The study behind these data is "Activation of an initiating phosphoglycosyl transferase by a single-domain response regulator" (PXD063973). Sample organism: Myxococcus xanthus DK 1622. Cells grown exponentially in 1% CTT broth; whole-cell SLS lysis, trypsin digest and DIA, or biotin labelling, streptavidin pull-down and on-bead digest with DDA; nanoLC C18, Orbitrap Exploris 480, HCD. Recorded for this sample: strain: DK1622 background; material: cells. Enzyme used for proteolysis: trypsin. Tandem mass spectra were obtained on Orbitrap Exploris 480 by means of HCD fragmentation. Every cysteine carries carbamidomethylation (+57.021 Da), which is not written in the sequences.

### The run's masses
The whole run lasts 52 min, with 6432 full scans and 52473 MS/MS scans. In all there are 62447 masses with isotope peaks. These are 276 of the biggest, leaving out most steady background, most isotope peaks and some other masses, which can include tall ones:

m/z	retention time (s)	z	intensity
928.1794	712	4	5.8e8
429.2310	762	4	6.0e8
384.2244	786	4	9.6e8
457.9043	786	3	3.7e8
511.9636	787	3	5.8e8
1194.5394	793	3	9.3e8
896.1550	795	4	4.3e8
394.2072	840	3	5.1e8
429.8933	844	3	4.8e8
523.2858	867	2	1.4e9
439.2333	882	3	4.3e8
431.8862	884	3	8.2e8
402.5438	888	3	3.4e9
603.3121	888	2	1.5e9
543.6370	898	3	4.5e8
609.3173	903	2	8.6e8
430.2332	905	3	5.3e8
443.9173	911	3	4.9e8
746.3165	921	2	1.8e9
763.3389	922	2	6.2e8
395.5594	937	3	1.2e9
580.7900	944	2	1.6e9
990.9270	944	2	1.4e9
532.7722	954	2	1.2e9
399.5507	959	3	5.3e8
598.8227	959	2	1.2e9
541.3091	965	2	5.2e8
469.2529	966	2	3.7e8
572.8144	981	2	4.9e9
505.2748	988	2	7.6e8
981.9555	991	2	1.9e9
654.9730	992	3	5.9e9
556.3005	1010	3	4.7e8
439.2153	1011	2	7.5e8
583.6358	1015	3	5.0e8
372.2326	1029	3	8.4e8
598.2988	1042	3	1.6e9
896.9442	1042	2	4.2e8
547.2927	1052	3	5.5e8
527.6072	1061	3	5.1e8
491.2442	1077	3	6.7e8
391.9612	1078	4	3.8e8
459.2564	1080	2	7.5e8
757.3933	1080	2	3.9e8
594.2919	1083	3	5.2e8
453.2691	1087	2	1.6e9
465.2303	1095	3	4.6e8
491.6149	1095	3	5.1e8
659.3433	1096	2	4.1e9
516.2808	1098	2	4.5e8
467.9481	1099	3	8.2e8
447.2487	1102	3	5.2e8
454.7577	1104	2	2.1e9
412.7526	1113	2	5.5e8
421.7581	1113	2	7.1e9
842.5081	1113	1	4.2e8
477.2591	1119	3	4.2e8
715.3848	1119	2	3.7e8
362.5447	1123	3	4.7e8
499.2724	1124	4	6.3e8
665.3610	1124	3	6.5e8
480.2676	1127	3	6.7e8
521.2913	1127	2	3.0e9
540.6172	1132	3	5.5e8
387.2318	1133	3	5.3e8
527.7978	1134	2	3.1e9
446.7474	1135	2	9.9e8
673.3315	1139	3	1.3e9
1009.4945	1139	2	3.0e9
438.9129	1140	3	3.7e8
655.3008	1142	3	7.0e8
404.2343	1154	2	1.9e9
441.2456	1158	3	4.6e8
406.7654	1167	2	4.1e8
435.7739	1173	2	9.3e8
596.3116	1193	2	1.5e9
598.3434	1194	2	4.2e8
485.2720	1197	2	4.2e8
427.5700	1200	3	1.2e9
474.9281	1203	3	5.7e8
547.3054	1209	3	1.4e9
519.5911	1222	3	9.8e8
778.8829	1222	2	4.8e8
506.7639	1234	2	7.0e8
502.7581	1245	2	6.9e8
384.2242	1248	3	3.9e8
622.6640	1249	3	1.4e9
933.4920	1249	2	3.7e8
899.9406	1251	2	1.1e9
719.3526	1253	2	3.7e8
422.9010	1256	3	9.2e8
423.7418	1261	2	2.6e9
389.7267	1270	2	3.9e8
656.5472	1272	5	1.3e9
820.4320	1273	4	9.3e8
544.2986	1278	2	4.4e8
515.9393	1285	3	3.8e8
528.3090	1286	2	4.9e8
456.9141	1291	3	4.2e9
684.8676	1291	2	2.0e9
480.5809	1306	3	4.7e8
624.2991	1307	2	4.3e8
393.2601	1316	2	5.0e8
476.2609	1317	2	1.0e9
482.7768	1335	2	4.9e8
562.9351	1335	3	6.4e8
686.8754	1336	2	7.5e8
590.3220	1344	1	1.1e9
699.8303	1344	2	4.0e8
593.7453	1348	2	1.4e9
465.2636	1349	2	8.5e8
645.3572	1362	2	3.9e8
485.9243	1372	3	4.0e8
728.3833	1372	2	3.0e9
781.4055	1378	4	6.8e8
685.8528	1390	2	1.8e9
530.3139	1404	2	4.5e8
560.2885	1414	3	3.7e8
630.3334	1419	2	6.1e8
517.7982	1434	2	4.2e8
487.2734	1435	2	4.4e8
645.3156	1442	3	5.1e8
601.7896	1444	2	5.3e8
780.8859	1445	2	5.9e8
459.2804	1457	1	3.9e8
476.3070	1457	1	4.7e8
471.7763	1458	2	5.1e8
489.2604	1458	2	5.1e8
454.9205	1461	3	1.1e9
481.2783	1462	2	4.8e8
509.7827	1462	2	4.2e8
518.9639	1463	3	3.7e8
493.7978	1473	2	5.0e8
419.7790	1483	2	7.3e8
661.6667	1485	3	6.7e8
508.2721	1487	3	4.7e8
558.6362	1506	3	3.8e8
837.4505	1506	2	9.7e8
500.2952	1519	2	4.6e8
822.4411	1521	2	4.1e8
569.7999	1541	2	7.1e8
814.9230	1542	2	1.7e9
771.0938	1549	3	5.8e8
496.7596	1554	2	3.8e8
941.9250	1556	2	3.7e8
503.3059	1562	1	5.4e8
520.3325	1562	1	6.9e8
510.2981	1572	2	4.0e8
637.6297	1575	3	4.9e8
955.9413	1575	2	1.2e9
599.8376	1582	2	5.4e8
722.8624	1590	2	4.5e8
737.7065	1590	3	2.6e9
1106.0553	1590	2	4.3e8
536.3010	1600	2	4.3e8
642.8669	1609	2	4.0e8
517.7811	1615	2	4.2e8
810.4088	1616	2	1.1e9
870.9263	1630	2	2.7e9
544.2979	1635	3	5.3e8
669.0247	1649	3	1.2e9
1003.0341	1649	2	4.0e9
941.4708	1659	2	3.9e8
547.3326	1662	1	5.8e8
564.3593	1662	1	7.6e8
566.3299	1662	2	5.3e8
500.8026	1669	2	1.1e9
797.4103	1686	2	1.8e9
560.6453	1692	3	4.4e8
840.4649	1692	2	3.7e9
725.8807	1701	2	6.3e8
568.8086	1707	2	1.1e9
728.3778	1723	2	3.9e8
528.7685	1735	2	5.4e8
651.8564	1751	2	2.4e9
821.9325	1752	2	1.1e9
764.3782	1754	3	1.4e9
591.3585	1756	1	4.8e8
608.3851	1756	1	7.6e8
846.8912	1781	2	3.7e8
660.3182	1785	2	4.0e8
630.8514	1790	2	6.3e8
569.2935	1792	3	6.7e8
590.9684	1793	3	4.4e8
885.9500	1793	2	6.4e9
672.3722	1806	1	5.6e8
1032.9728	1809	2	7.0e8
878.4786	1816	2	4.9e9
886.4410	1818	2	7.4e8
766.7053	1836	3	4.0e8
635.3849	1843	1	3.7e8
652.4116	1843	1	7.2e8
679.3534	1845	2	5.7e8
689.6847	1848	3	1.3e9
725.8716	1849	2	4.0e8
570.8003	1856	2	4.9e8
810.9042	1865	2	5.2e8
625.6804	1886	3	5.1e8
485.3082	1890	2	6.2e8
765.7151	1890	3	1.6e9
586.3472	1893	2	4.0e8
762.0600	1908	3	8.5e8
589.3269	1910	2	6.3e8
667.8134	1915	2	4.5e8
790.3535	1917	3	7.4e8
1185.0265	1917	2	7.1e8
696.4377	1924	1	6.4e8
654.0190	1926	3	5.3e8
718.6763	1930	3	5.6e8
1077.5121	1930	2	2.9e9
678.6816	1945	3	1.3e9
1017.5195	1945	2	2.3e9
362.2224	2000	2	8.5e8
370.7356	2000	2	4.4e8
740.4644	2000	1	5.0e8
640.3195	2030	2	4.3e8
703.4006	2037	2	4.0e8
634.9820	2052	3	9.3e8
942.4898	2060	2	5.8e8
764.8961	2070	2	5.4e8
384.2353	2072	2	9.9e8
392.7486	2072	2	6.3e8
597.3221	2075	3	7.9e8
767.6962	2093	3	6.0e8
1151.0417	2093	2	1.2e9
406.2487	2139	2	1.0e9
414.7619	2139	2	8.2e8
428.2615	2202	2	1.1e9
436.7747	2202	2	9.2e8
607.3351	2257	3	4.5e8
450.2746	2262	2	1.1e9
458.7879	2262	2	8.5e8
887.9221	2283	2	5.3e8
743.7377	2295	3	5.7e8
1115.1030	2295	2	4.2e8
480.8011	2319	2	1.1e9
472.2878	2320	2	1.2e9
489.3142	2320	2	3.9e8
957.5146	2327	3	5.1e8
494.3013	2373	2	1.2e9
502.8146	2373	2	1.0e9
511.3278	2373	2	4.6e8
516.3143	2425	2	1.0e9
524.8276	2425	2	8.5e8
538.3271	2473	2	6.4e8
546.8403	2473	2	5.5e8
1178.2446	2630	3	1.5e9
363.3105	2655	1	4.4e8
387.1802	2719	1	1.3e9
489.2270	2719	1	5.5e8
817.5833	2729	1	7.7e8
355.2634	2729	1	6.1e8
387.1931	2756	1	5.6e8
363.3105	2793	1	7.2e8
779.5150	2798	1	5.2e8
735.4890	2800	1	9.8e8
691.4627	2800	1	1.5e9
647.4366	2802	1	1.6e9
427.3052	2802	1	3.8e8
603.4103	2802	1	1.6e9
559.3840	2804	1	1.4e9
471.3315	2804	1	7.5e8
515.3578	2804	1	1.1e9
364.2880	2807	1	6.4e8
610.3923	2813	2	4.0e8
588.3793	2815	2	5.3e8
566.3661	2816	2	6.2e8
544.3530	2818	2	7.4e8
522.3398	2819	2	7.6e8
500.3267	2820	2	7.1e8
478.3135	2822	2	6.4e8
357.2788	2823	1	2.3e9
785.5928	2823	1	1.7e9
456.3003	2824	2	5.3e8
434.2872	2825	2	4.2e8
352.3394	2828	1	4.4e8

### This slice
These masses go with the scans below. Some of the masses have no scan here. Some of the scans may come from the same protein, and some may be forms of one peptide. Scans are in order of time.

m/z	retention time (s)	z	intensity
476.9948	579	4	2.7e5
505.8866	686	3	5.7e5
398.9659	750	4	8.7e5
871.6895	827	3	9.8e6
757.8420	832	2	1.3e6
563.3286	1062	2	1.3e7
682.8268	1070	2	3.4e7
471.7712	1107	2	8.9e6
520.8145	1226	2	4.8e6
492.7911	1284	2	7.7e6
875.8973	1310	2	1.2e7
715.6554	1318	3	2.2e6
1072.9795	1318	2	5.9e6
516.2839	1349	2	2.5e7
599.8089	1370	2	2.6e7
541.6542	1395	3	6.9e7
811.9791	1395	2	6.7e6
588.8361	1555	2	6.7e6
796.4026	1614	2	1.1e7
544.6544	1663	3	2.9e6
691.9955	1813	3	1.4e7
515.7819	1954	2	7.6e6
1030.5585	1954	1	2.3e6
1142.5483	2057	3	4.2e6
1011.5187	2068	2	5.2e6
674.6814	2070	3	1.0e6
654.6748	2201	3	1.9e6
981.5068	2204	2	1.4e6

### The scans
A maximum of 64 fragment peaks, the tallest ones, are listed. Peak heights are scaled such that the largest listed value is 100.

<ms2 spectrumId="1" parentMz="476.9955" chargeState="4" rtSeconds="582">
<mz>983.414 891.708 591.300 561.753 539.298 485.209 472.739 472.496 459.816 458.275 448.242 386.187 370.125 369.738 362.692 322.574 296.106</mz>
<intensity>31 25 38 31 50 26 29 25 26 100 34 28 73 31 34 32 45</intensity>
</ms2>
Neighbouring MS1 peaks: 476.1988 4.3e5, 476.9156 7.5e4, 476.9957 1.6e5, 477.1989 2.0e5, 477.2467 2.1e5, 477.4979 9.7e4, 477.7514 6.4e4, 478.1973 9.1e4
Peaks accounted for: 458.275 y4+, 362.692 y6++ +EH, 539.298 b5+, 591.300 b11++, 561.753 y10-NH3++, 472.496 precursor-H2O++++, 472.739 precursor-NH3++++
First choice: DGRPIKVEGNDEHPVSR, 0.60
From: Iron-sulfur binding oxidoreductase (MXAN_5557, Q1D0X7), if the peptide is right

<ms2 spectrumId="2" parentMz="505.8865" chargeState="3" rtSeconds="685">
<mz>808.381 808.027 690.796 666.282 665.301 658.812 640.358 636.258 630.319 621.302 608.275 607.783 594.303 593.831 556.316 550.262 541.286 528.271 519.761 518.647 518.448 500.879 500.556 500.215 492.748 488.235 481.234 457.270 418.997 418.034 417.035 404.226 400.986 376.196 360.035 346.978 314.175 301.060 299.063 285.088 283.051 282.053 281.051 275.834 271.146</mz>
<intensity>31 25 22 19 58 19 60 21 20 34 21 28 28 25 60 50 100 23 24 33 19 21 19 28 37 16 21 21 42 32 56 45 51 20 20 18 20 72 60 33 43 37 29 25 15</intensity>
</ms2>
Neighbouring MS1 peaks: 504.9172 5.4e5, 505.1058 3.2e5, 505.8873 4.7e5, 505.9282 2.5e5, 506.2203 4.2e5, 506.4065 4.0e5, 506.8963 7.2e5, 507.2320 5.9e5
Peaks accounted for: 404.226 y4+, 541.286 y5+ +H, 271.146 y5++, 640.358 y6+ +V, 492.748 y9++ +SEQ, 550.262 y10++ +D, 376.196 y7-NH3++, 500.215 precursor-NH3+++
First choice: WDDDSEQVHSAAR, 0.99
From: GST N-terminal domain-containing protein (MXAN_6790, Q1CXG6)

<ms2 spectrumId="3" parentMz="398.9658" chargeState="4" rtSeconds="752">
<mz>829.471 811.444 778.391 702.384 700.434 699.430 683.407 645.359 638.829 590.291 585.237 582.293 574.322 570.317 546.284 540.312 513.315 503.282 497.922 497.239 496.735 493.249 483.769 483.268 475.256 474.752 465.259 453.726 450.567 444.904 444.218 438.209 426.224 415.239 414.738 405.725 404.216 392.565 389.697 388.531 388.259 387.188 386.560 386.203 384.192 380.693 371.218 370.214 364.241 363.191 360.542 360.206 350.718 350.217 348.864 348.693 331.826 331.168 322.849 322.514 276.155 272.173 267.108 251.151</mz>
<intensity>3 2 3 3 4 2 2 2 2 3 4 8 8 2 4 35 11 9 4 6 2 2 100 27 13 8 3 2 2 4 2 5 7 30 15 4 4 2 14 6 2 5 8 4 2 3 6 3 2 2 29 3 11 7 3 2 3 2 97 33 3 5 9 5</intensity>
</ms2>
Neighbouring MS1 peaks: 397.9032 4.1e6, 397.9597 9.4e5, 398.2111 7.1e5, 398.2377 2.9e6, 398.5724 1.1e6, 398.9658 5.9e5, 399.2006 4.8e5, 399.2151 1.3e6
Peaks accounted for: 276.155 y2+ +EK, 404.216 y3+ +Q, 503.282 y4+ +V, 574.322 y5+ +A, 645.359 y6+ +A, 702.384 y7+ +G, 465.259 b4+, 778.391 b7+ +PTD, 389.697 b7++, 474.752 b9++ +IG, 386.203 y3-H2O+, 387.188 y3-NH3+, 380.693 b7-H2O++
First choice: KHQAPTDIGAAVQEK, 0.90
From: GST N-terminal domain-containing protein (MXAN_6790, Q1CXG6)

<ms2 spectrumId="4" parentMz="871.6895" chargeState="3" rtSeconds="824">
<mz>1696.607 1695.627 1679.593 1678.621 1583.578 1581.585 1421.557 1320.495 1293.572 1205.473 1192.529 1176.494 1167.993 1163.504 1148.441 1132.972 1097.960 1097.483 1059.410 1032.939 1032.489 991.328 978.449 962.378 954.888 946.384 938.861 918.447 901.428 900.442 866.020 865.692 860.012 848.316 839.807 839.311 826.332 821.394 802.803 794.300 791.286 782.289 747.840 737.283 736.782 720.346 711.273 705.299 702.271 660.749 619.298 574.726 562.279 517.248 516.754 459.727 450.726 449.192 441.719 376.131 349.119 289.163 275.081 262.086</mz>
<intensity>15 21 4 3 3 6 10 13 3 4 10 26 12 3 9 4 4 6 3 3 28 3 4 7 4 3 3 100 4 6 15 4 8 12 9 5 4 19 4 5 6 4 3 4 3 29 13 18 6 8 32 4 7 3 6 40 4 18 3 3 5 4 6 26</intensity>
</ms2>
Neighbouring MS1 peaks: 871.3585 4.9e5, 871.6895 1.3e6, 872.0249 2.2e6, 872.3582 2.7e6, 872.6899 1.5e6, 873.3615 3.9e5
Peaks accounted for: 289.163 y2+ +NR, 449.192 y3+ +C, 562.279 y4+ +L, 619.298 y5+ +G, 720.346 y6+ +T, 821.394 y7+ +T, 918.447 y8+ +P, 459.727 y8++, 1032.489 y9+ +N, 516.754 y9++, 1192.529 y10+ +C, 1293.572 y11+ +T, 826.332 y15++, 954.888 y17++ +PC, 1032.939 y18++ +R, 1132.972 y20++ +AE, 1176.494 y21++ +S, 262.086 b2+ +TC, 349.119 b3+ +S, 705.299 b6+ +AER, 962.378 b8+ +PC, 1148.441 b10+ +GE, 574.726 b10++, 1205.473 b11+ +G, 1320.495 b12+ +D, 660.749 b12++, 1421.557 b13+ +T, 711.273 b13++, 1581.585 b14+ +C, 791.286 b14++, 1695.627 b15+ +N, 848.316 b15++, 900.442 y8-H2O+, 901.428 y8-NH3+, 450.726 y8-H2O++, 946.384 y17-NH3++, 1167.993 y21-NH3++, 702.271 b13-H2O++, 782.289 b14-H2O++, 839.311 b15-H2O++, 839.807 b15-NH3++, 938.861 b17-NH3++, 865.692 precursor-H2O+++, 866.020 precursor-NH3+++, 275.081 internal CN, 376.131 internal TCN
First choice: TCSAERPCGEGDTCNPTTGLCNR, 0.99
From: Adventurous gliding motility protein CglB (cglB, Q1D7V5)

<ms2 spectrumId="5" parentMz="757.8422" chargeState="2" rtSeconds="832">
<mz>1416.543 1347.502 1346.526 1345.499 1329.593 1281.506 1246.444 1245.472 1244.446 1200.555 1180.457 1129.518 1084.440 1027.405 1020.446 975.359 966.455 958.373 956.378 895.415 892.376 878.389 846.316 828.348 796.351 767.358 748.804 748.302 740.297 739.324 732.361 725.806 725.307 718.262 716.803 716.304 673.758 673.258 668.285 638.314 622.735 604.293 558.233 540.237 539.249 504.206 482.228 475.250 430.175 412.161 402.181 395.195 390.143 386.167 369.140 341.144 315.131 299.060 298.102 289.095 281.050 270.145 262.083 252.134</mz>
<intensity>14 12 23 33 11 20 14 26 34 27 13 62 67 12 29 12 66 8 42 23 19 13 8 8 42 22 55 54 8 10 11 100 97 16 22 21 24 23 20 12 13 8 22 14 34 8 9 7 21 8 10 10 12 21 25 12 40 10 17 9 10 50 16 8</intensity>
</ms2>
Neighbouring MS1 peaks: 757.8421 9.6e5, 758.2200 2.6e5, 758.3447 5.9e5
Peaks accounted for: 638.314 y6+, 767.358 y7+ +E, 895.415 y8+ +Q, 966.455 y9+ +A, 1129.518 y10+ +Y, 1200.555 y11+ +A, 1329.593 y12+ +E, 315.131 b3+ +ANE, 386.167 b4+ +A, 878.389 y8-NH3+, 298.102 b3-NH3+, 369.140 b4-NH3+
First choice: ANEAYAQEDYAAAK, 0.99
From: BatE protein (MXAN_5659, Q1D0M6)

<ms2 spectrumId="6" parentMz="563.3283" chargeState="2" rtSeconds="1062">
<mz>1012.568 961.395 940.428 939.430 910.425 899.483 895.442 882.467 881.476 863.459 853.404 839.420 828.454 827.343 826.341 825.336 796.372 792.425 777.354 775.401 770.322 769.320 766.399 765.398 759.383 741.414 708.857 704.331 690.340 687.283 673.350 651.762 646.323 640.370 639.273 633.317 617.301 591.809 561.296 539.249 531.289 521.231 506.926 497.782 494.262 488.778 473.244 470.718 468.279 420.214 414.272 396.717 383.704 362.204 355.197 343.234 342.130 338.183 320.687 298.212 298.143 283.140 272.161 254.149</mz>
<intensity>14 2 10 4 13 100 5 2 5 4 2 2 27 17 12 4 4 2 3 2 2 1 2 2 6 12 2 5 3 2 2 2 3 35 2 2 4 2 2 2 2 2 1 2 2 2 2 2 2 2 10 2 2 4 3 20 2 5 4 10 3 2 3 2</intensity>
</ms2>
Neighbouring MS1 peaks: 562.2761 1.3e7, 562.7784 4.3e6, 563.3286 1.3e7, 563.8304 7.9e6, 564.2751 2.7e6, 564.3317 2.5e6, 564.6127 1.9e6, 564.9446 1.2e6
Peaks accounted for: 343.234 y3+ +PVK, 414.272 y4+ +A, 272.161 y5++ +E, 640.370 y6+ +P, 320.687 y6++, 741.414 y7+ +T, 828.454 y8+ +S, 899.483 y9+ +A, 1012.568 y10+ +L, 298.212 b3+ +ILA, 362.204 y7-H2O++, 881.476 y9-H2O+, 497.782 y10-H2O++, 468.279 b5-H2O+, 494.262 internal PEAPV
First choice: ILASTPEAPVK, 0.99
From: Adventurous gliding motility protein CglB (cglB, Q1D7V5)

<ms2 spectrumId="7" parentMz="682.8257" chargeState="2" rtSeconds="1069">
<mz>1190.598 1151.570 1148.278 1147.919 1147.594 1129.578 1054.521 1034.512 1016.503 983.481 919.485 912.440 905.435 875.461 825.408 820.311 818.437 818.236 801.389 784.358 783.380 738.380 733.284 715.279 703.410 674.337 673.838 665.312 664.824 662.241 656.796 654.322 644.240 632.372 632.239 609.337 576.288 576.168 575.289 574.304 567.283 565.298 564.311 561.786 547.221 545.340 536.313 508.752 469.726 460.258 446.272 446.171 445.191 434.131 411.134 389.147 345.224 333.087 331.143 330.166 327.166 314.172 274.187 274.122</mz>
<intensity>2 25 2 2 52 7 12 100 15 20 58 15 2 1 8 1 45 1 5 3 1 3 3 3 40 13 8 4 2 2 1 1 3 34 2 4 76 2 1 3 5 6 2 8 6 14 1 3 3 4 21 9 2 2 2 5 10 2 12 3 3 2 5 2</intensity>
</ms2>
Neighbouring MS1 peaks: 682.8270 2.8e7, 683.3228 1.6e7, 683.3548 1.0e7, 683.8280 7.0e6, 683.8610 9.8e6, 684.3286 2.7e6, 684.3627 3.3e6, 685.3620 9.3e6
Peaks accounted for: 274.187 y2+ +VR, 345.224 y3+ +A, 446.272 y4+ +T, 545.340 y5+ +V, 632.372 y6+ +S, 703.410 y7+ +A, 818.437 y8+ +D, 919.485 y9+ +T, 1034.512 y10+ +D, 1147.594 y11+ +L, 574.304 y11++, 654.322 y12++ +C, 331.143 b3+ +GCL, 446.171 b4+ +D, 547.221 b5+ +T, 662.241 b6+ +D, 733.284 b7+ +A, 820.311 b8+ +S, 1016.503 y10-H2O+, 508.752 y10-H2O++, 1129.578 y11-H2O+, 565.298 y11-H2O++, 644.240 b6-H2O+, 274.122 internal CL, 330.166 internal LDT, 389.147 internal CLD, 445.191 internal LDTD
First choice: GCLDTDASVTAVR, 0.99
From: Adventurous gliding motility protein CglB (cglB, Q1D7V5)
Probably mixed in: TIPAASSEYTVAR [z=2] - 609.337 y5+, 738.380 y6+, 825.408 y7+, 912.440 y8+, 983.481 y9+, 1054.521 y10+, 1151.570 y11+

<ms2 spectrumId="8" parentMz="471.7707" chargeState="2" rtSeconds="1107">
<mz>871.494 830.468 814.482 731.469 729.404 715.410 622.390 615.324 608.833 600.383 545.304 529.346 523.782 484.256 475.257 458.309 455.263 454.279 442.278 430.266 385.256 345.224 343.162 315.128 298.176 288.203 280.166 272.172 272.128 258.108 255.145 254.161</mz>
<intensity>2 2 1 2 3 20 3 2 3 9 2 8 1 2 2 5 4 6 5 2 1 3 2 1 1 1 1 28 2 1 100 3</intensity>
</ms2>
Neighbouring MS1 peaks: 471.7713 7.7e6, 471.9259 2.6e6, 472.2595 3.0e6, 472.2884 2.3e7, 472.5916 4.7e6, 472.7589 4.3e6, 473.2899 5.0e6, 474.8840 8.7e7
Peaks accounted for: 345.224 y3+ +VAR, 458.309 y4+ +L, 529.346 y5+ +A, 600.383 y6+ +A, 715.410 y7+ +D, 814.482 y8+ +V, 871.494 y9+ +G, 343.162 b4+, 258.108 internal DAA
First choice: AGVDAALVAR, 0.99
From: Kinesin (MXAN_3009, Q1D805)

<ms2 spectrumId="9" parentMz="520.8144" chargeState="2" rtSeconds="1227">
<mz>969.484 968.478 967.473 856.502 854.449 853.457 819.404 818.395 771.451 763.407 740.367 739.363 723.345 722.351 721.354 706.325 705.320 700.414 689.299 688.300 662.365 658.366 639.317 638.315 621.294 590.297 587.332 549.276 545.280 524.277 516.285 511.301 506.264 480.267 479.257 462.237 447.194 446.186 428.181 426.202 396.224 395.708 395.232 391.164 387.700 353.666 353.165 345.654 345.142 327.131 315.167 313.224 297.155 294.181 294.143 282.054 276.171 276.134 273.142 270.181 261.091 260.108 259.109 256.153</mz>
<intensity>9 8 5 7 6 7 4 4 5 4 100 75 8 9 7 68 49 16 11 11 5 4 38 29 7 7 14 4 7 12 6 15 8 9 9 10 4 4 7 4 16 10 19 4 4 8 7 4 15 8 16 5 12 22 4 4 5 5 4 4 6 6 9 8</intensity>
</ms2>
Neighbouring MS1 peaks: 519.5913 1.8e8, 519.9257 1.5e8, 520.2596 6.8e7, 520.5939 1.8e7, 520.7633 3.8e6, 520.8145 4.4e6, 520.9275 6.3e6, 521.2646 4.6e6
Peaks accounted for: 545.280 y5+, 273.142 y5++, 658.366 y6+ +L, 771.451 y7+ +L, 270.181 b3+ +VAV
First choice: VAVLLNANAR, 0.35
From: DAGKc domain-containing protein (MXAN_3191, Q1D7I1), if the peptide is right
Probably mixed in: GKEFQDITNETFK [z=3] - 294.181 y2+, 315.167 b3+, 395.232 y3+, 462.237 b4+, 524.277 y4+, 590.297 b5+, 638.315 y5+, 705.320 b6+, 739.363 y6+, 967.473 y8+

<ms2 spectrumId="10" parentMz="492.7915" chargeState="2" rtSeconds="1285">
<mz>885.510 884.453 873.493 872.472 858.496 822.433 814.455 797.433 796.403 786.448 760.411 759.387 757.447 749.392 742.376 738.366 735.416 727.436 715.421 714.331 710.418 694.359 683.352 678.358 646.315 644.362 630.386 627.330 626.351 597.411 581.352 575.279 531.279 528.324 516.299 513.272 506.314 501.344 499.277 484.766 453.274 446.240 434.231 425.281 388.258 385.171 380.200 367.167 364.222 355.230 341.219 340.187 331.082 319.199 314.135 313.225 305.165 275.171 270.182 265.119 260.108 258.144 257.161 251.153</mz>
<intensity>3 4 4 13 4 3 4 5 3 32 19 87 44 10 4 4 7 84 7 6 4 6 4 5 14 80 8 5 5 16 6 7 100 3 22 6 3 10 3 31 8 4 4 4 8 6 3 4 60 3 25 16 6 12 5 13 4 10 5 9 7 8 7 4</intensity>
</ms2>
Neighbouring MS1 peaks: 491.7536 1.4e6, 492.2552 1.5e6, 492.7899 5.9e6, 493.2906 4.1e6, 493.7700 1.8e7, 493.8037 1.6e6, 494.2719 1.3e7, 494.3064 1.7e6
Peaks accounted for: 531.279 y4+, 644.362 y5+ +L, 715.421 y6+ +A, 786.448 y7+ +A, 885.510 y8+ +V, 270.182 b3+ +VVA, 341.219 b4+ +A, 513.272 y4-H2O+, 626.351 y5-H2O+, 313.225 a4+
First choice: VVAALLENR, 0.80
From: GST N-terminal domain-containing protein (MXAN_6790, Q1CXG6), if the peptide is right
Probably mixed in: QMPELLQK [z=2] - 260.108 b2+, 275.171 y2+, 388.258 y3+, 501.344 y4+, 630.386 y5+, 727.436 y6+

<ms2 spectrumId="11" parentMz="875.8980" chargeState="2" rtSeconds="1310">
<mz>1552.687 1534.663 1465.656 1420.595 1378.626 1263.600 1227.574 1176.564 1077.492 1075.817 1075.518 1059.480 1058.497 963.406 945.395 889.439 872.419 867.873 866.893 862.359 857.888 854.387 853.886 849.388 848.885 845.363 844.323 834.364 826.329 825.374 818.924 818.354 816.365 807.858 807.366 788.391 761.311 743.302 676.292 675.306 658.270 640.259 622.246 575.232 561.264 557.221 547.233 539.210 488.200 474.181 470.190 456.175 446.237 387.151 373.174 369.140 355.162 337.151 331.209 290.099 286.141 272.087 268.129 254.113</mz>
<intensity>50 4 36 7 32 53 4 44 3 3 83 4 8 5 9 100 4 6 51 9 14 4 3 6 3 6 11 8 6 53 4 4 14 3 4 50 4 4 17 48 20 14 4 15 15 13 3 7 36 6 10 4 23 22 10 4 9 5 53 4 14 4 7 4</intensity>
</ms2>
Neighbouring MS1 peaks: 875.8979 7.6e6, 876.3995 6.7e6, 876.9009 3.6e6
Peaks accounted for: 331.209 y3+ +GVR, 446.237 y4+ +D, 561.264 y5+ +D, 675.306 y6+ +N, 788.391 y7+ +L, 889.439 y8+ +T, 1075.518 y9+ +W, 1176.564 y10+ +T, 1263.600 y11+ +S, 1378.626 y12+ +D, 1465.656 y13+ +S, 1552.687 y14+ +S, 825.374 y15++ +P, 286.141 b3+ +TPS, 373.174 b4+ +S, 488.200 b5+ +D, 575.232 b6+ +S, 862.359 b8+ +TW, 963.406 b9+ +T, 1420.595 b13+, 872.419 y8-NH3+, 816.365 y15-H2O++, 268.129 b3-H2O+, 355.162 b4-H2O+, 470.190 b5-H2O+, 557.221 b6-H2O+, 658.270 b7-H2O+, 945.395 b9-H2O+, 547.233 a6+, 834.364 a8+, 866.893 precursor-H2O++, 272.087 internal SSD-H2O, 290.099 internal SSD, 387.151 internal PSSD, 474.181 internal PSSDS
First choice: TPSSDSTWTLNDDGVR, 0.99
From: Adventurous gliding motility protein CglB (cglB, Q1D7V5)

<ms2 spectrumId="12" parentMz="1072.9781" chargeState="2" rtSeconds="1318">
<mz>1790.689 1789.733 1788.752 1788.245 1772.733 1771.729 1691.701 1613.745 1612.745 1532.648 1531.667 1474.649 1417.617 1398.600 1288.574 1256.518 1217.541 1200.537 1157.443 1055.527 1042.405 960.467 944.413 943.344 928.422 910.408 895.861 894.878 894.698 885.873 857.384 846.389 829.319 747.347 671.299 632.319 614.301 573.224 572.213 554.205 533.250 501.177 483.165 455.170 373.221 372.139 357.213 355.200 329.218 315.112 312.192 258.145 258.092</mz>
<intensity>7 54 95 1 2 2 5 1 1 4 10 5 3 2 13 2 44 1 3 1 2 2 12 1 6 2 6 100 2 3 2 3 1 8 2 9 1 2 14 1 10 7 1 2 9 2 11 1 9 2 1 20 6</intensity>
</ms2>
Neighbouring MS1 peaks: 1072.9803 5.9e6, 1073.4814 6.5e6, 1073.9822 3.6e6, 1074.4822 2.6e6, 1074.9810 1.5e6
Peaks accounted for: 373.221 y3+ +PTR, 533.250 y4+ +C, 632.319 y5+ +V, 747.347 y6+ +D, 960.467 y8+ +NV, 1217.541 y10+ +PC, 1288.574 y11+ +A, 1417.617 y12+ +E, 1474.649 y13+ +G, 1531.667 y14+ +G, 1691.701 y15+ +C, 1788.752 y16+ +P, 894.878 y16++, 944.413 y17++ +V, 258.145 b3+ +GSI, 357.213 b4+ +V, 614.301 b6+ +PC, 857.384 b9+ +GGE, 928.422 b10+ +A, 1398.600 b14+, 1772.733 b17+ +DVC, 1771.729 y16-NH3+, 885.873 y16-H2O++, 910.408 b10-H2O+, 329.218 a4+, 258.092 internal PC, 315.112 internal PCG, 501.177 internal PCGGE, 572.213 internal PCGGEA
First choice: GSIVPCGGEAPCNVDVCPTR, 0.99
From: Adventurous gliding motility protein CglB (cglB, Q1D7V5)

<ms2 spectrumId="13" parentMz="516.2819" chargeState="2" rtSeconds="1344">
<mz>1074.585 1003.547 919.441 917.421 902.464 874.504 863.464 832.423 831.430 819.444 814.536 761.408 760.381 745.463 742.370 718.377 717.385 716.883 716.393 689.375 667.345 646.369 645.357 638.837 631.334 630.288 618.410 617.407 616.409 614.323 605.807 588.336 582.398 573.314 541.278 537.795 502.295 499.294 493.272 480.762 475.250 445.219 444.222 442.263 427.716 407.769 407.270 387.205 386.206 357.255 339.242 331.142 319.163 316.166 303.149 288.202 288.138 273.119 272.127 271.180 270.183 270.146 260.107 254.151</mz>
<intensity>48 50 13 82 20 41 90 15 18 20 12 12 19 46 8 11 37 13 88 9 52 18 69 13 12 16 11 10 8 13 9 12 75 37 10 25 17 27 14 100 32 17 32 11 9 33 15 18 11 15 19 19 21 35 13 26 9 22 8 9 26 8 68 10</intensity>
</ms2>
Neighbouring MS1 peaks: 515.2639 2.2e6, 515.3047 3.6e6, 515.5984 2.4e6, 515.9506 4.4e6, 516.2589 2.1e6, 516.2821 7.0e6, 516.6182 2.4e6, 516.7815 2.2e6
Peaks accounted for: 319.163 y3+ +DGK, 475.250 y5+ +GV, 588.336 y6+ +L, 645.357 y7+ +G, 716.393 y8+ +A, 863.464 y9+ +F, 480.762 y10++ +P, 316.166 b3+ +APF, 387.205 b4+ +A, 444.222 b5+ +G, 614.323 b7+ +LG, 272.127 internal GVD
First choice: APFAGLGVDGK, 0.99
From: DAGKc domain-containing protein (MXAN_3191, Q1D7I1)
Probably mixed in: IVGMAAEEYPKLPK [z=3] - 270.183 b3+, 582.398 y5+, 745.463 y6+, 874.504 y7+, 1003.547 y8+, 1074.585 y9+

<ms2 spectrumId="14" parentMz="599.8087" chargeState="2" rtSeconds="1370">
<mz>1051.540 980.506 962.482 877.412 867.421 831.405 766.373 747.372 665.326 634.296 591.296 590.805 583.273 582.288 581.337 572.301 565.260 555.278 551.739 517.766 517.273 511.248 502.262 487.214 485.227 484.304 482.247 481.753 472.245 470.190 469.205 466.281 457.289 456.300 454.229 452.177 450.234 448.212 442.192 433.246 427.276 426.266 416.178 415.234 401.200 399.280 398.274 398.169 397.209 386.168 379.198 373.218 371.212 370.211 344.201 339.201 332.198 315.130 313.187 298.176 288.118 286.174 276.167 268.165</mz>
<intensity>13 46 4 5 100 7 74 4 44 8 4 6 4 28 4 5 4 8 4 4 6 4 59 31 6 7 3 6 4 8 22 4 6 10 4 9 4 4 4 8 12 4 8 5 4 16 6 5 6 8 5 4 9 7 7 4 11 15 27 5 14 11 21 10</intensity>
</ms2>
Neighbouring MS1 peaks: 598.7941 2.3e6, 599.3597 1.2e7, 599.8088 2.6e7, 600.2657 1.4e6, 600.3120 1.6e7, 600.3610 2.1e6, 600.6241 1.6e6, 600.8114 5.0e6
Peaks accounted for: 276.167 y2+ +TR, 502.262 y4+ +PE, 665.326 y5+ +Y, 766.373 y6+ +T, 867.421 y7+ +T, 980.506 y8+ +L, 1051.540 y9+ +A, 332.198 b3+ +FAL, 433.246 b4+ +T, 481.753 y8-H2O++, 482.247 y8-NH3++, 517.273 y9-H2O++, 517.766 y9-NH3++, 415.234 b4-H2O+, 590.805 precursor-H2O++, 591.296 precursor-NH3++
First choice: FALTTYPETR, 0.99
From: Adventurous gliding motility protein CglB (cglB, Q1D7V5)

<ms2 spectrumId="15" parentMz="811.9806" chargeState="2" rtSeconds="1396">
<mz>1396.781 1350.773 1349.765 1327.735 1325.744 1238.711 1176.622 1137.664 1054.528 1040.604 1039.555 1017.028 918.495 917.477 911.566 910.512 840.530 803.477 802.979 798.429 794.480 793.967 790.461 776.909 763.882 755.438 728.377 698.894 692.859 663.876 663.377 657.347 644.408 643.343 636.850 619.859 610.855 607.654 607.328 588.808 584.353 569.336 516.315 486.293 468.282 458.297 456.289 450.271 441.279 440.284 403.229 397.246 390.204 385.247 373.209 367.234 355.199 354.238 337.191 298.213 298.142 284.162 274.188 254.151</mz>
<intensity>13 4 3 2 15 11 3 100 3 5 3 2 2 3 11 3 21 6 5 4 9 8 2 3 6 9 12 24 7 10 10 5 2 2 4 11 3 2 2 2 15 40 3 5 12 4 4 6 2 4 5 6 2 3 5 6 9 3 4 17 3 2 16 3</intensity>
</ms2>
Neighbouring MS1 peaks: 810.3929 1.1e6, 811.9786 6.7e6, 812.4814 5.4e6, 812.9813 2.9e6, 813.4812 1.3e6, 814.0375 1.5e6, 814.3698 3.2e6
Relative to scan 6, this peptide measures about 497.30 Da heavier. Recurring here: scan 6's b3+. Moved by the same mass, divided by the ion's charge: scan 6's y3+ to 840.530 (y7+ here), y4+ to 911.566 (y8+ here), y6+ to 1137.664 (y10+ here), y6++ to 569.336 (y10++ here), y7+ to 1238.711 (y11+ here).
Peaks accounted for: 274.188 y2+ +VR, 403.229 y3+ +E, 516.315 y4+ +I, 644.408 y5+ +K, 840.530 y7+ +PV, 911.566 y8+ +A, 456.289 y8++, 1040.604 y9+ +E, 1137.664 y10+ +P, 569.336 y10++, 1238.711 y11+ +T, 619.859 y11++, 1325.744 y12+ +S, 663.377 y12++, 1396.781 y13+ +A, 698.894 y13++, 755.438 y14++ +L, 298.213 b3+ +ILA, 385.247 b4+ +S, 486.293 b5+ +T, 1349.765 b13+, 367.234 b4-H2O+, 468.282 b5-H2O+, 458.297 a5+, 802.979 precursor-H2O++, 298.142 internal PEA, 373.209 internal LAST, 663.876 y12++ M+1, 803.477 precursor-H2O++ M+1, 1350.773 b13+ M+1
First choice: ILASTPEAPVKIEVR, 0.99
From: Adventurous gliding motility protein CglB (cglB, Q1D7V5)

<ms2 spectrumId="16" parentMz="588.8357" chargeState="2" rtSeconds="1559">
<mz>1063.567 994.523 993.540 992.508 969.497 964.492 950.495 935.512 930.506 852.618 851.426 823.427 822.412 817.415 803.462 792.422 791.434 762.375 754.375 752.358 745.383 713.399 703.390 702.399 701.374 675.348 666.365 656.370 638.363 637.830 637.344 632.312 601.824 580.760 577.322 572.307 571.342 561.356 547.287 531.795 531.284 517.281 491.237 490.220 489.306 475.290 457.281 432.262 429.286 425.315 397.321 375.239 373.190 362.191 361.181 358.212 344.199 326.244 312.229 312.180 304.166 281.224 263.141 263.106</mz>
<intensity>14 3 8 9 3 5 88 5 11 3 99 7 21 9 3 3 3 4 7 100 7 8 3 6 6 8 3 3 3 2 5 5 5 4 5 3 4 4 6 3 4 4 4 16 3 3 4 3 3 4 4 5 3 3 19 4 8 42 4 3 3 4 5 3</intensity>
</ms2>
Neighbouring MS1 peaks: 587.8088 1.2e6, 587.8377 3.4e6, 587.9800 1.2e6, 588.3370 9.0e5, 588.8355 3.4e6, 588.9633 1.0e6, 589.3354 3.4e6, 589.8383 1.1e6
Peaks accounted for: 304.166 y2+ +ER, 361.181 y3+ +G, 490.220 y4+ +E, 752.358 y6+ +YV, 851.426 y7+ +V, 950.495 y8+ +V, 1063.567 y9+ +L, 326.244 b3+ +LLV, 425.315 b4+ +V, 263.141 internal VY, 312.229 internal LVV, 475.290 internal LVVY
First choice: LLVVYVEGER, 0.99
From: Adventurous gliding motility protein CglB (cglB, Q1D7V5)

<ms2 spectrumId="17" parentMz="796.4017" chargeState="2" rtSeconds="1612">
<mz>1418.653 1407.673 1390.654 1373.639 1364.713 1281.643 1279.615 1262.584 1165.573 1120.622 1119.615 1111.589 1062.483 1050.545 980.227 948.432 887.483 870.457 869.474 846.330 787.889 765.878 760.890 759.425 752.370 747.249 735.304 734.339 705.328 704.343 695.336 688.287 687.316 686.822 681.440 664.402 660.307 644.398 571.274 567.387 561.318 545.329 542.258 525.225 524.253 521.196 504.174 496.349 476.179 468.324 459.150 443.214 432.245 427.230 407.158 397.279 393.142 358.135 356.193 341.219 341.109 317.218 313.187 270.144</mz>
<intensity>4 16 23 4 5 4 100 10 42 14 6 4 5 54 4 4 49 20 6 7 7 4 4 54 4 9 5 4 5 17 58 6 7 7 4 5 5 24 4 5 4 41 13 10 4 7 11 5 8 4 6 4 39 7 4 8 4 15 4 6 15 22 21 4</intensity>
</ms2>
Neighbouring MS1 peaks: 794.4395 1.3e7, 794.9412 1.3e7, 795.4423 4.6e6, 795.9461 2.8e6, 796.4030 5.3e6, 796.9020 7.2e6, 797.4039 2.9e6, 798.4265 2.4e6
Peaks accounted for: 317.218 y3+ +VAK, 432.245 y4+ +D, 545.329 y5+ +L, 644.398 y6+ +V, 759.425 y7+ +D, 887.483 y8+ +Q, 1050.545 y9+ +Y, 1165.573 y10+ +D, 1279.615 y11+ +N, 1407.673 y12+ +Q, 704.343 y12++, 760.890 y13++ +L, 313.187 b3+ +ALQ, 427.230 b4+ +N, 542.258 b5+ +D, 869.474 y8-H2O+, 870.457 y8-NH3+, 1262.584 y11-NH3+, 1390.654 y12-NH3+, 695.336 y12-H2O++, 752.370 y13-NH3++, 525.225 b5-NH3+, 687.316 b6-H2O+, 688.287 b6-NH3+, 787.889 precursor-NH3++, 356.193 internal LQN, 358.135 internal QND, 393.142 internal NDY, 407.158 internal DYQ, 443.214 internal DVLD, 521.196 internal QNDY
First choice: ALQNDYQDVLDVAK, 0.99
From: Potassium binding protein Kbp (BHS09_27420, A0AAE6G4D9)

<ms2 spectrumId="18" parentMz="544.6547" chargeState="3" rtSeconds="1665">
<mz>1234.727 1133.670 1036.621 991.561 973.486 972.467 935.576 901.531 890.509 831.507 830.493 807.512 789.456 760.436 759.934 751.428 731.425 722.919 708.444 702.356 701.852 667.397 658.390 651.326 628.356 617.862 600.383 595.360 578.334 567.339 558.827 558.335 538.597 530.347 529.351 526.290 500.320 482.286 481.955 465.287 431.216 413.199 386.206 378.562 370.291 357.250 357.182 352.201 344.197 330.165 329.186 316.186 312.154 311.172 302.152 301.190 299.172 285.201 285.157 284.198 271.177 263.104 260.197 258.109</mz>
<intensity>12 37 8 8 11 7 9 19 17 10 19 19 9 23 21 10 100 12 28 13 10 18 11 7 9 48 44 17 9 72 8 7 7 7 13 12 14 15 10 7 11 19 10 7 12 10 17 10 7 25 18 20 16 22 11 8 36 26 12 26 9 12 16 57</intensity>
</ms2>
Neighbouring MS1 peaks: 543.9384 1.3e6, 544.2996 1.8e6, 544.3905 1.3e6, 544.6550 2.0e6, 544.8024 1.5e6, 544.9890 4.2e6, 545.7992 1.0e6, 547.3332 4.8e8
Peaks accounted for: 357.250 y3+ +LPK, 595.360 y5+ +TH, 708.444 y6+ +L, 807.512 y7+ +V, 935.576 y8+ +Q, 1036.621 y9+ +T, 1133.670 y10+ +P, 567.339 y10++, 1234.727 y11+ +T, 617.862 y11++, 667.397 y12++ +V, 731.425 y13++ +Q, 759.934 y14++ +G, 299.172 b3+ +LGQ, 558.335 y10-H2O++, 558.827 y10-NH3++, 658.390 y12-H2O++, 722.919 y13-NH3++, 751.428 y14-NH3++, 578.334 b6-H2O+, 271.177 a3+, 285.157 internal GQV, 352.201 internal LTH, 386.206 internal GQVT, 760.436 y14++ M+1
First choice: LGQVTPTQVLTHLPK, 0.99
From: DAGKc domain-containing protein (MXAN_3191, Q1D7I1)

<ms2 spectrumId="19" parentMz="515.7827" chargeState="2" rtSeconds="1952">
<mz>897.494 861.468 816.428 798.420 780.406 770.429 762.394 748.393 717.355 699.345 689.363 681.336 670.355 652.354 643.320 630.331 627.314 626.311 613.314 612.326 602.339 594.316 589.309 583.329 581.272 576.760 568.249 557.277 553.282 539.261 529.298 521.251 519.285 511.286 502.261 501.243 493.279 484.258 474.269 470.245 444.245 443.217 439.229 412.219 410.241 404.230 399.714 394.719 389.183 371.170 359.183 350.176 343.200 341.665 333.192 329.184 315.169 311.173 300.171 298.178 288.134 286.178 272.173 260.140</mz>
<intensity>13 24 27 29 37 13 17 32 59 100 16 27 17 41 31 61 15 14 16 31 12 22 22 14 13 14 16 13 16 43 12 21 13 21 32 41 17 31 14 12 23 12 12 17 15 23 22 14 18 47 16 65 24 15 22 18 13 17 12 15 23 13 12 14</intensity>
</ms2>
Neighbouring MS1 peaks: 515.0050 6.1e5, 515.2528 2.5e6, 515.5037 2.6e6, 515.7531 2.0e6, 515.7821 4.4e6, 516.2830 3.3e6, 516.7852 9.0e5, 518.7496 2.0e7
Peaks accounted for: 529.298 y5+, 288.134 b2+ +WT, 389.183 b3+ +T, 502.261 b4+ +L, 630.331 b5+ +Q, 717.355 b6+ +S, 816.428 b7+ +V, 511.286 y5-H2O+, 371.170 b3-H2O+, 484.258 b4-H2O+, 699.345 b6-H2O+, 798.420 b7-H2O+, 897.494 b8-H2O+, 260.140 a2+, 474.269 a4+, 689.363 a6+, 286.178 internal SVV, 311.173 internal LQS-H2O, 315.169 internal QSV, 329.184 internal LQS, 343.200 internal TLQ, 444.245 internal TTLQ
First choice: WTTLQSVVP, 0.98
From: Adventurous gliding motility protein CglB (cglB, Q1D7V5)

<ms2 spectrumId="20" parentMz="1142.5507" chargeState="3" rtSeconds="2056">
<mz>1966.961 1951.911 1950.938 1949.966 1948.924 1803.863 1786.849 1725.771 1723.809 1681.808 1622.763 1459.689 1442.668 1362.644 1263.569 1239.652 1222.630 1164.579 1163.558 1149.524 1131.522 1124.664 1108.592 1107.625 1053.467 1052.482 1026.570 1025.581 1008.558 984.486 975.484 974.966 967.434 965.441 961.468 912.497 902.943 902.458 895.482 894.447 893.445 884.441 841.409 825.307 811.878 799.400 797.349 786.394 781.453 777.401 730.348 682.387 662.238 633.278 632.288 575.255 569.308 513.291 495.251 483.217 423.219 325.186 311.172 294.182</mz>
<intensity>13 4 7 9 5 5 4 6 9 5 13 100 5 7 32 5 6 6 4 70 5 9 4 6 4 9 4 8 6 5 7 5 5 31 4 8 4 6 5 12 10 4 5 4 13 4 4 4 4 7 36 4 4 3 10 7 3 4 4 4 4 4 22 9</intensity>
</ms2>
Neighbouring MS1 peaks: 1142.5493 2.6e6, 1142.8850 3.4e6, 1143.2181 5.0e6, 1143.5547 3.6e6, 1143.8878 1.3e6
Peaks accounted for: 294.182 y2+ +FK, 423.219 y3+ +E, 797.349 y6+ +CDV, 965.441 y8+ +PA, 483.217 y8++, 1052.482 y9+ +S, 1149.524 y10+ +P, 575.255 y10++, 1263.569 y11+ +N, 632.288 y11++, 1362.644 y12+ +V, 1459.689 y13+ +P, 730.348 y13++, 1622.763 y14+ +Y, 811.878 y14++, 1723.809 y15+ +T, 799.400 b7+, 912.497 b8+ +L, 1025.581 b9+ +L, 513.291 b9++, 1124.664 b10+ +V, 1239.652 b11+ +D, 786.394 b15++, 1803.863 b17+ +MT, 902.458 b17++, 1966.961 b18+ +Y, 1131.522 y10-H2O+, 1442.668 y13-NH3+, 895.482 b8-NH3+, 1008.558 b9-NH3+, 1107.625 b10-NH3+, 1222.630 b11-NH3+, 777.401 b15-H2O++, 1786.849 b17-NH3+, 893.445 b17-H2O++, 1948.924 b18-H2O+, 1949.966 b18-NH3+, 974.966 b18-H2O++, 975.484 b18-NH3++, 311.172 internal PVN, 325.186 internal PNI, 569.308 internal PNIML
First choice: QSKPNIMLLVDTSGSMTYPVNPSPACDVEFK, 0.99
From: Adventurous gliding motility protein CglB (cglB, Q1D7V5)

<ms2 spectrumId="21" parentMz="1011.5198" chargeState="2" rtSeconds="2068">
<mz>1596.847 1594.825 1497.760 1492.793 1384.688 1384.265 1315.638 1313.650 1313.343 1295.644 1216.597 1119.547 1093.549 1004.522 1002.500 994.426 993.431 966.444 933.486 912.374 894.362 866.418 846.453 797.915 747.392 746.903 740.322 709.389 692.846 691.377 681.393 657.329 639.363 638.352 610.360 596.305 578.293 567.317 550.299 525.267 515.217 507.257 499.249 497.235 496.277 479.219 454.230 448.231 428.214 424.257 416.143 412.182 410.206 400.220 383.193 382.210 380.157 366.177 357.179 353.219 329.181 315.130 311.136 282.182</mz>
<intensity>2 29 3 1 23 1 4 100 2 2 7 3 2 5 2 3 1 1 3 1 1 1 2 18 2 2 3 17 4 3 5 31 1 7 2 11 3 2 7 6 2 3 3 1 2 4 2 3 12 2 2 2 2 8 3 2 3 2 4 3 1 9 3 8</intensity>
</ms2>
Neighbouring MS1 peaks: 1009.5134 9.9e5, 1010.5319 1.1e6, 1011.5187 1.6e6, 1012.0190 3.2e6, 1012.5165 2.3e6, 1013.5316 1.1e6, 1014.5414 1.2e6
Peaks accounted for: 448.231 y3+ +WSR, 846.453 y7+, 933.486 y8+ +S, 1004.522 y9+ +A, 1119.547 y10+ +D, 1216.597 y11+ +P, 1313.650 y12+ +P, 657.329 y12++, 1384.688 y13+ +A, 692.846 y13++, 1497.760 y14+ +I, 1594.825 y15+ +P, 797.915 y15++, 315.130 b4+, 428.214 b5+ +L, 525.267 b6+ +P, 638.352 b7+ +I, 709.389 b8+ +A, 1295.644 y12-H2O+, 410.206 b5-H2O+, 507.257 b6-H2O+, 691.377 b8-H2O+, 400.220 a5+, 610.360 a7+, 681.393 a8+, 282.182 internal PIA, 357.179 internal AGDL, 383.193 internal GDLP
First choice: AAGDLPIAPPDASGVLEWSR, 0.99
From: Kinesin (MXAN_3009, Q1D805)

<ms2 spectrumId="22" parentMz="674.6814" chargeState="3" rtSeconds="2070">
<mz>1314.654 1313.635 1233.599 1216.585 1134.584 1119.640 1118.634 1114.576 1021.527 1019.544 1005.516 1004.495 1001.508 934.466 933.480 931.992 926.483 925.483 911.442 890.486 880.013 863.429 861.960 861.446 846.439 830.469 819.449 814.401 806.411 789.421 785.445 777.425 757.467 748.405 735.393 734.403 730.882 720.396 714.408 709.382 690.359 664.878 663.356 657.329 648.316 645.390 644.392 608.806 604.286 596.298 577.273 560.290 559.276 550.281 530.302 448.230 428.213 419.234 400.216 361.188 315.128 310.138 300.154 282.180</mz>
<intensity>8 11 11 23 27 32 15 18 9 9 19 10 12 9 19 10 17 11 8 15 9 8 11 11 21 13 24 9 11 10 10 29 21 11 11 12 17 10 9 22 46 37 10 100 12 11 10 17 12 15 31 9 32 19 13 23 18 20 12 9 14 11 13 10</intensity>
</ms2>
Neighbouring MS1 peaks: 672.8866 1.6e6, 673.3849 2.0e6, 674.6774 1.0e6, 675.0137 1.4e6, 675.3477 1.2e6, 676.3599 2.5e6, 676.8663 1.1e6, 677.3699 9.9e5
The same neutral mass as scan 21, in a different charge state and at about the same time. The peaks in common include scan 21's b5+, b8+, y3+, y7+, y8+, y11+, y12+ and y12++.
Peaks accounted for: 448.230 y3+ +WSR, 577.273 y4+ +E, 690.359 y5+ +L, 789.421 y6+ +V, 846.439 y7+ +G, 933.480 y8+ +S, 1216.585 y11+ +PDA, 608.806 y11++, 1313.635 y12+ +P, 657.329 y12++, 315.128 b4+, 428.213 b5+ +L, 709.382 b8+ +PIA, 1233.599 b14+, 648.316 y12-H2O++, 1314.654 b15-H2O+, 400.216 a5+, 282.180 internal PIA, 310.138 internal PPD
First choice: AAGDLPIAPPDASGVLEWSR, 0.99
From: Kinesin (MXAN_3009, Q1D805)

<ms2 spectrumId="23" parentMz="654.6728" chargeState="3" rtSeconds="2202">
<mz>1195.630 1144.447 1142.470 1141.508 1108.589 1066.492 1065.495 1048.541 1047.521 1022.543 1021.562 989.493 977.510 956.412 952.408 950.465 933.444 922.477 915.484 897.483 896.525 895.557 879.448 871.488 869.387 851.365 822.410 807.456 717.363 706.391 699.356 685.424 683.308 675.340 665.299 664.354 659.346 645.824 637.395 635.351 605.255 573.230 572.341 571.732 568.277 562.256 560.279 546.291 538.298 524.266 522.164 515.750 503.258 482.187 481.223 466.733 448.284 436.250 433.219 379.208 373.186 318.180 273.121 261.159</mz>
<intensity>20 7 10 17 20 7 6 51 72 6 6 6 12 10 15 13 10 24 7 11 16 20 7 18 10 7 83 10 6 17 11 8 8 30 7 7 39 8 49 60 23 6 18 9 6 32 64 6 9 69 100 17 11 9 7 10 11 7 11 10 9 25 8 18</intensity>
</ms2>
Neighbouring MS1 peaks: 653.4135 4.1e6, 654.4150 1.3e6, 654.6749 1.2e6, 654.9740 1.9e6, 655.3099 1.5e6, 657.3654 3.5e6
Peaks accounted for: 433.219 y4+, 562.256 y5+ +E, 675.340 y6+ +L, 822.410 y7+ +F, 950.465 y8+ +Q, 1047.521 y9+ +P, 524.266 y9++, 717.363 b6+, 915.484 b8+ +VV, 273.121 y5-NH3++, 933.444 y8-NH3+, 466.733 y8-H2O++, 515.750 y9-NH3++, 879.448 y16-H2O++, 699.356 b6-H2O+, 897.483 b8-H2O+, 373.186 internal PQF
First choice: WTTLQSVVPQFLENSGR, 0.90
From: Adventurous gliding motility protein CglB (cglB, Q1D7V5)
Probably mixed in: NAHSATTWSGQYVGGAEAR [z=3] - 503.258 y5+, 560.279 y6+, 659.346 y7+, 683.308 b7+, 869.387 b8+, 1141.508 b11+

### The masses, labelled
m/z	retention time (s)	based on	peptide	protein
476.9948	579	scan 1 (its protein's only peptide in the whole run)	DGRPIKVEGNDEHPVSR (uncertain)	Iron-sulfur binding oxidoreductase (Q1D0X7), if the peptide is right (rests on one peptide)
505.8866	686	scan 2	WDDDSEQVHSAAR	GST N-terminal domain-containing protein (Q1CXG6)
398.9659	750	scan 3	KHQAPTDIGAAVQEK	GST N-terminal domain-containing protein (Q1CXG6)
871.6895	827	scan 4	TCSAERPCGEGDTCNPTTGLCNR	cglB
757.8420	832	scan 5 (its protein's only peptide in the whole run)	ANEAYAQEDYAAAK	BatE protein (Q1D0M6) (rests on one peptide)
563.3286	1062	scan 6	ILASTPEAPVK	cglB
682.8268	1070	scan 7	GCLDTDASVTAVR	cglB
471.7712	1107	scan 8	AGVDAALVAR	Kinesin (Q1D805)
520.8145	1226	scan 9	VAVLLNANAR (only a guess)	DAGKc domain-containing protein (Q1D7I1), if the peptide is right
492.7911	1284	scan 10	VVAALLENR (uncertain)	GST N-terminal domain-containing protein (Q1CXG6), if the peptide is right
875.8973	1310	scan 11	TPSSDSTWTLNDDGVR	cglB
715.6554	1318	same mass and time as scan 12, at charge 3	GSIVPCGGEAPCNVDVCPTR	cglB
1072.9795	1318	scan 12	GSIVPCGGEAPCNVDVCPTR	cglB
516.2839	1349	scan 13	APFAGLGVDGK	DAGKc domain-containing protein (Q1D7I1)
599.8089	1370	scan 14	FALTTYPETR	cglB
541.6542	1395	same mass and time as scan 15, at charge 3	ILASTPEAPVKIEVR	cglB
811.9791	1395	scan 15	ILASTPEAPVKIEVR	cglB
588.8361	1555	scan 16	LLVVYVEGER	cglB
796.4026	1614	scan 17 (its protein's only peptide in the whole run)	ALQNDYQDVLDVAK	Potassium binding protein Kbp (A0AAE6G4D9) (rests on one peptide)
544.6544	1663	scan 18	LGQVTPTQVLTHLPK	DAGKc domain-containing protein (Q1D7I1)
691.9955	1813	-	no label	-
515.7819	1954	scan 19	WTTLQSVVP	cglB
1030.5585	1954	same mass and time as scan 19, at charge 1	WTTLQSVVP	cglB
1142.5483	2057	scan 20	QSKPNIMLLVDTSGSMTYPVNPSPACDVEFK	cglB
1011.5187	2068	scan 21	AAGDLPIAPPDASGVLEWSR	Kinesin (Q1D805)
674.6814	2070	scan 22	AAGDLPIAPPDASGVLEWSR	Kinesin (Q1D805)
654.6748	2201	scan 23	WTTLQSVVPQFLENSGR	cglB
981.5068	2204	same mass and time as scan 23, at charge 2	WTTLQSVVPQFLENSGR	cglB

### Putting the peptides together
- Scans 2 and 3: 2 peptides of GST N-terminal domain-containing protein (MXAN_6790, Q1CXG6). These scans cover residues 106-118 and 162-176 of its 256 residues. Scan 10 may belong here too.
- Scans 4, 6, 7, 11, 12, 14, 15, 16, 19, 20 and 23: 11 peptides of Adventurous gliding motility protein CglB (cglB, Q1D7V5). These scans cover residues 46-113, 117-126, 247-259, 298-320, 363-388 and 397-411 of its 416 residues.
- Scans 8, 21 and 22: 2 peptides of Kinesin (MXAN_3009, Q1D805). These scans cover residues 182-191 and 270-289 of its 760 residues.
- Scans 13 and 18: 2 peptides of DAGKc domain-containing protein (MXAN_3191, Q1D7I1). These scans cover residues 164-174 and 288-302 of its 363 residues. Scan 9 may belong here too.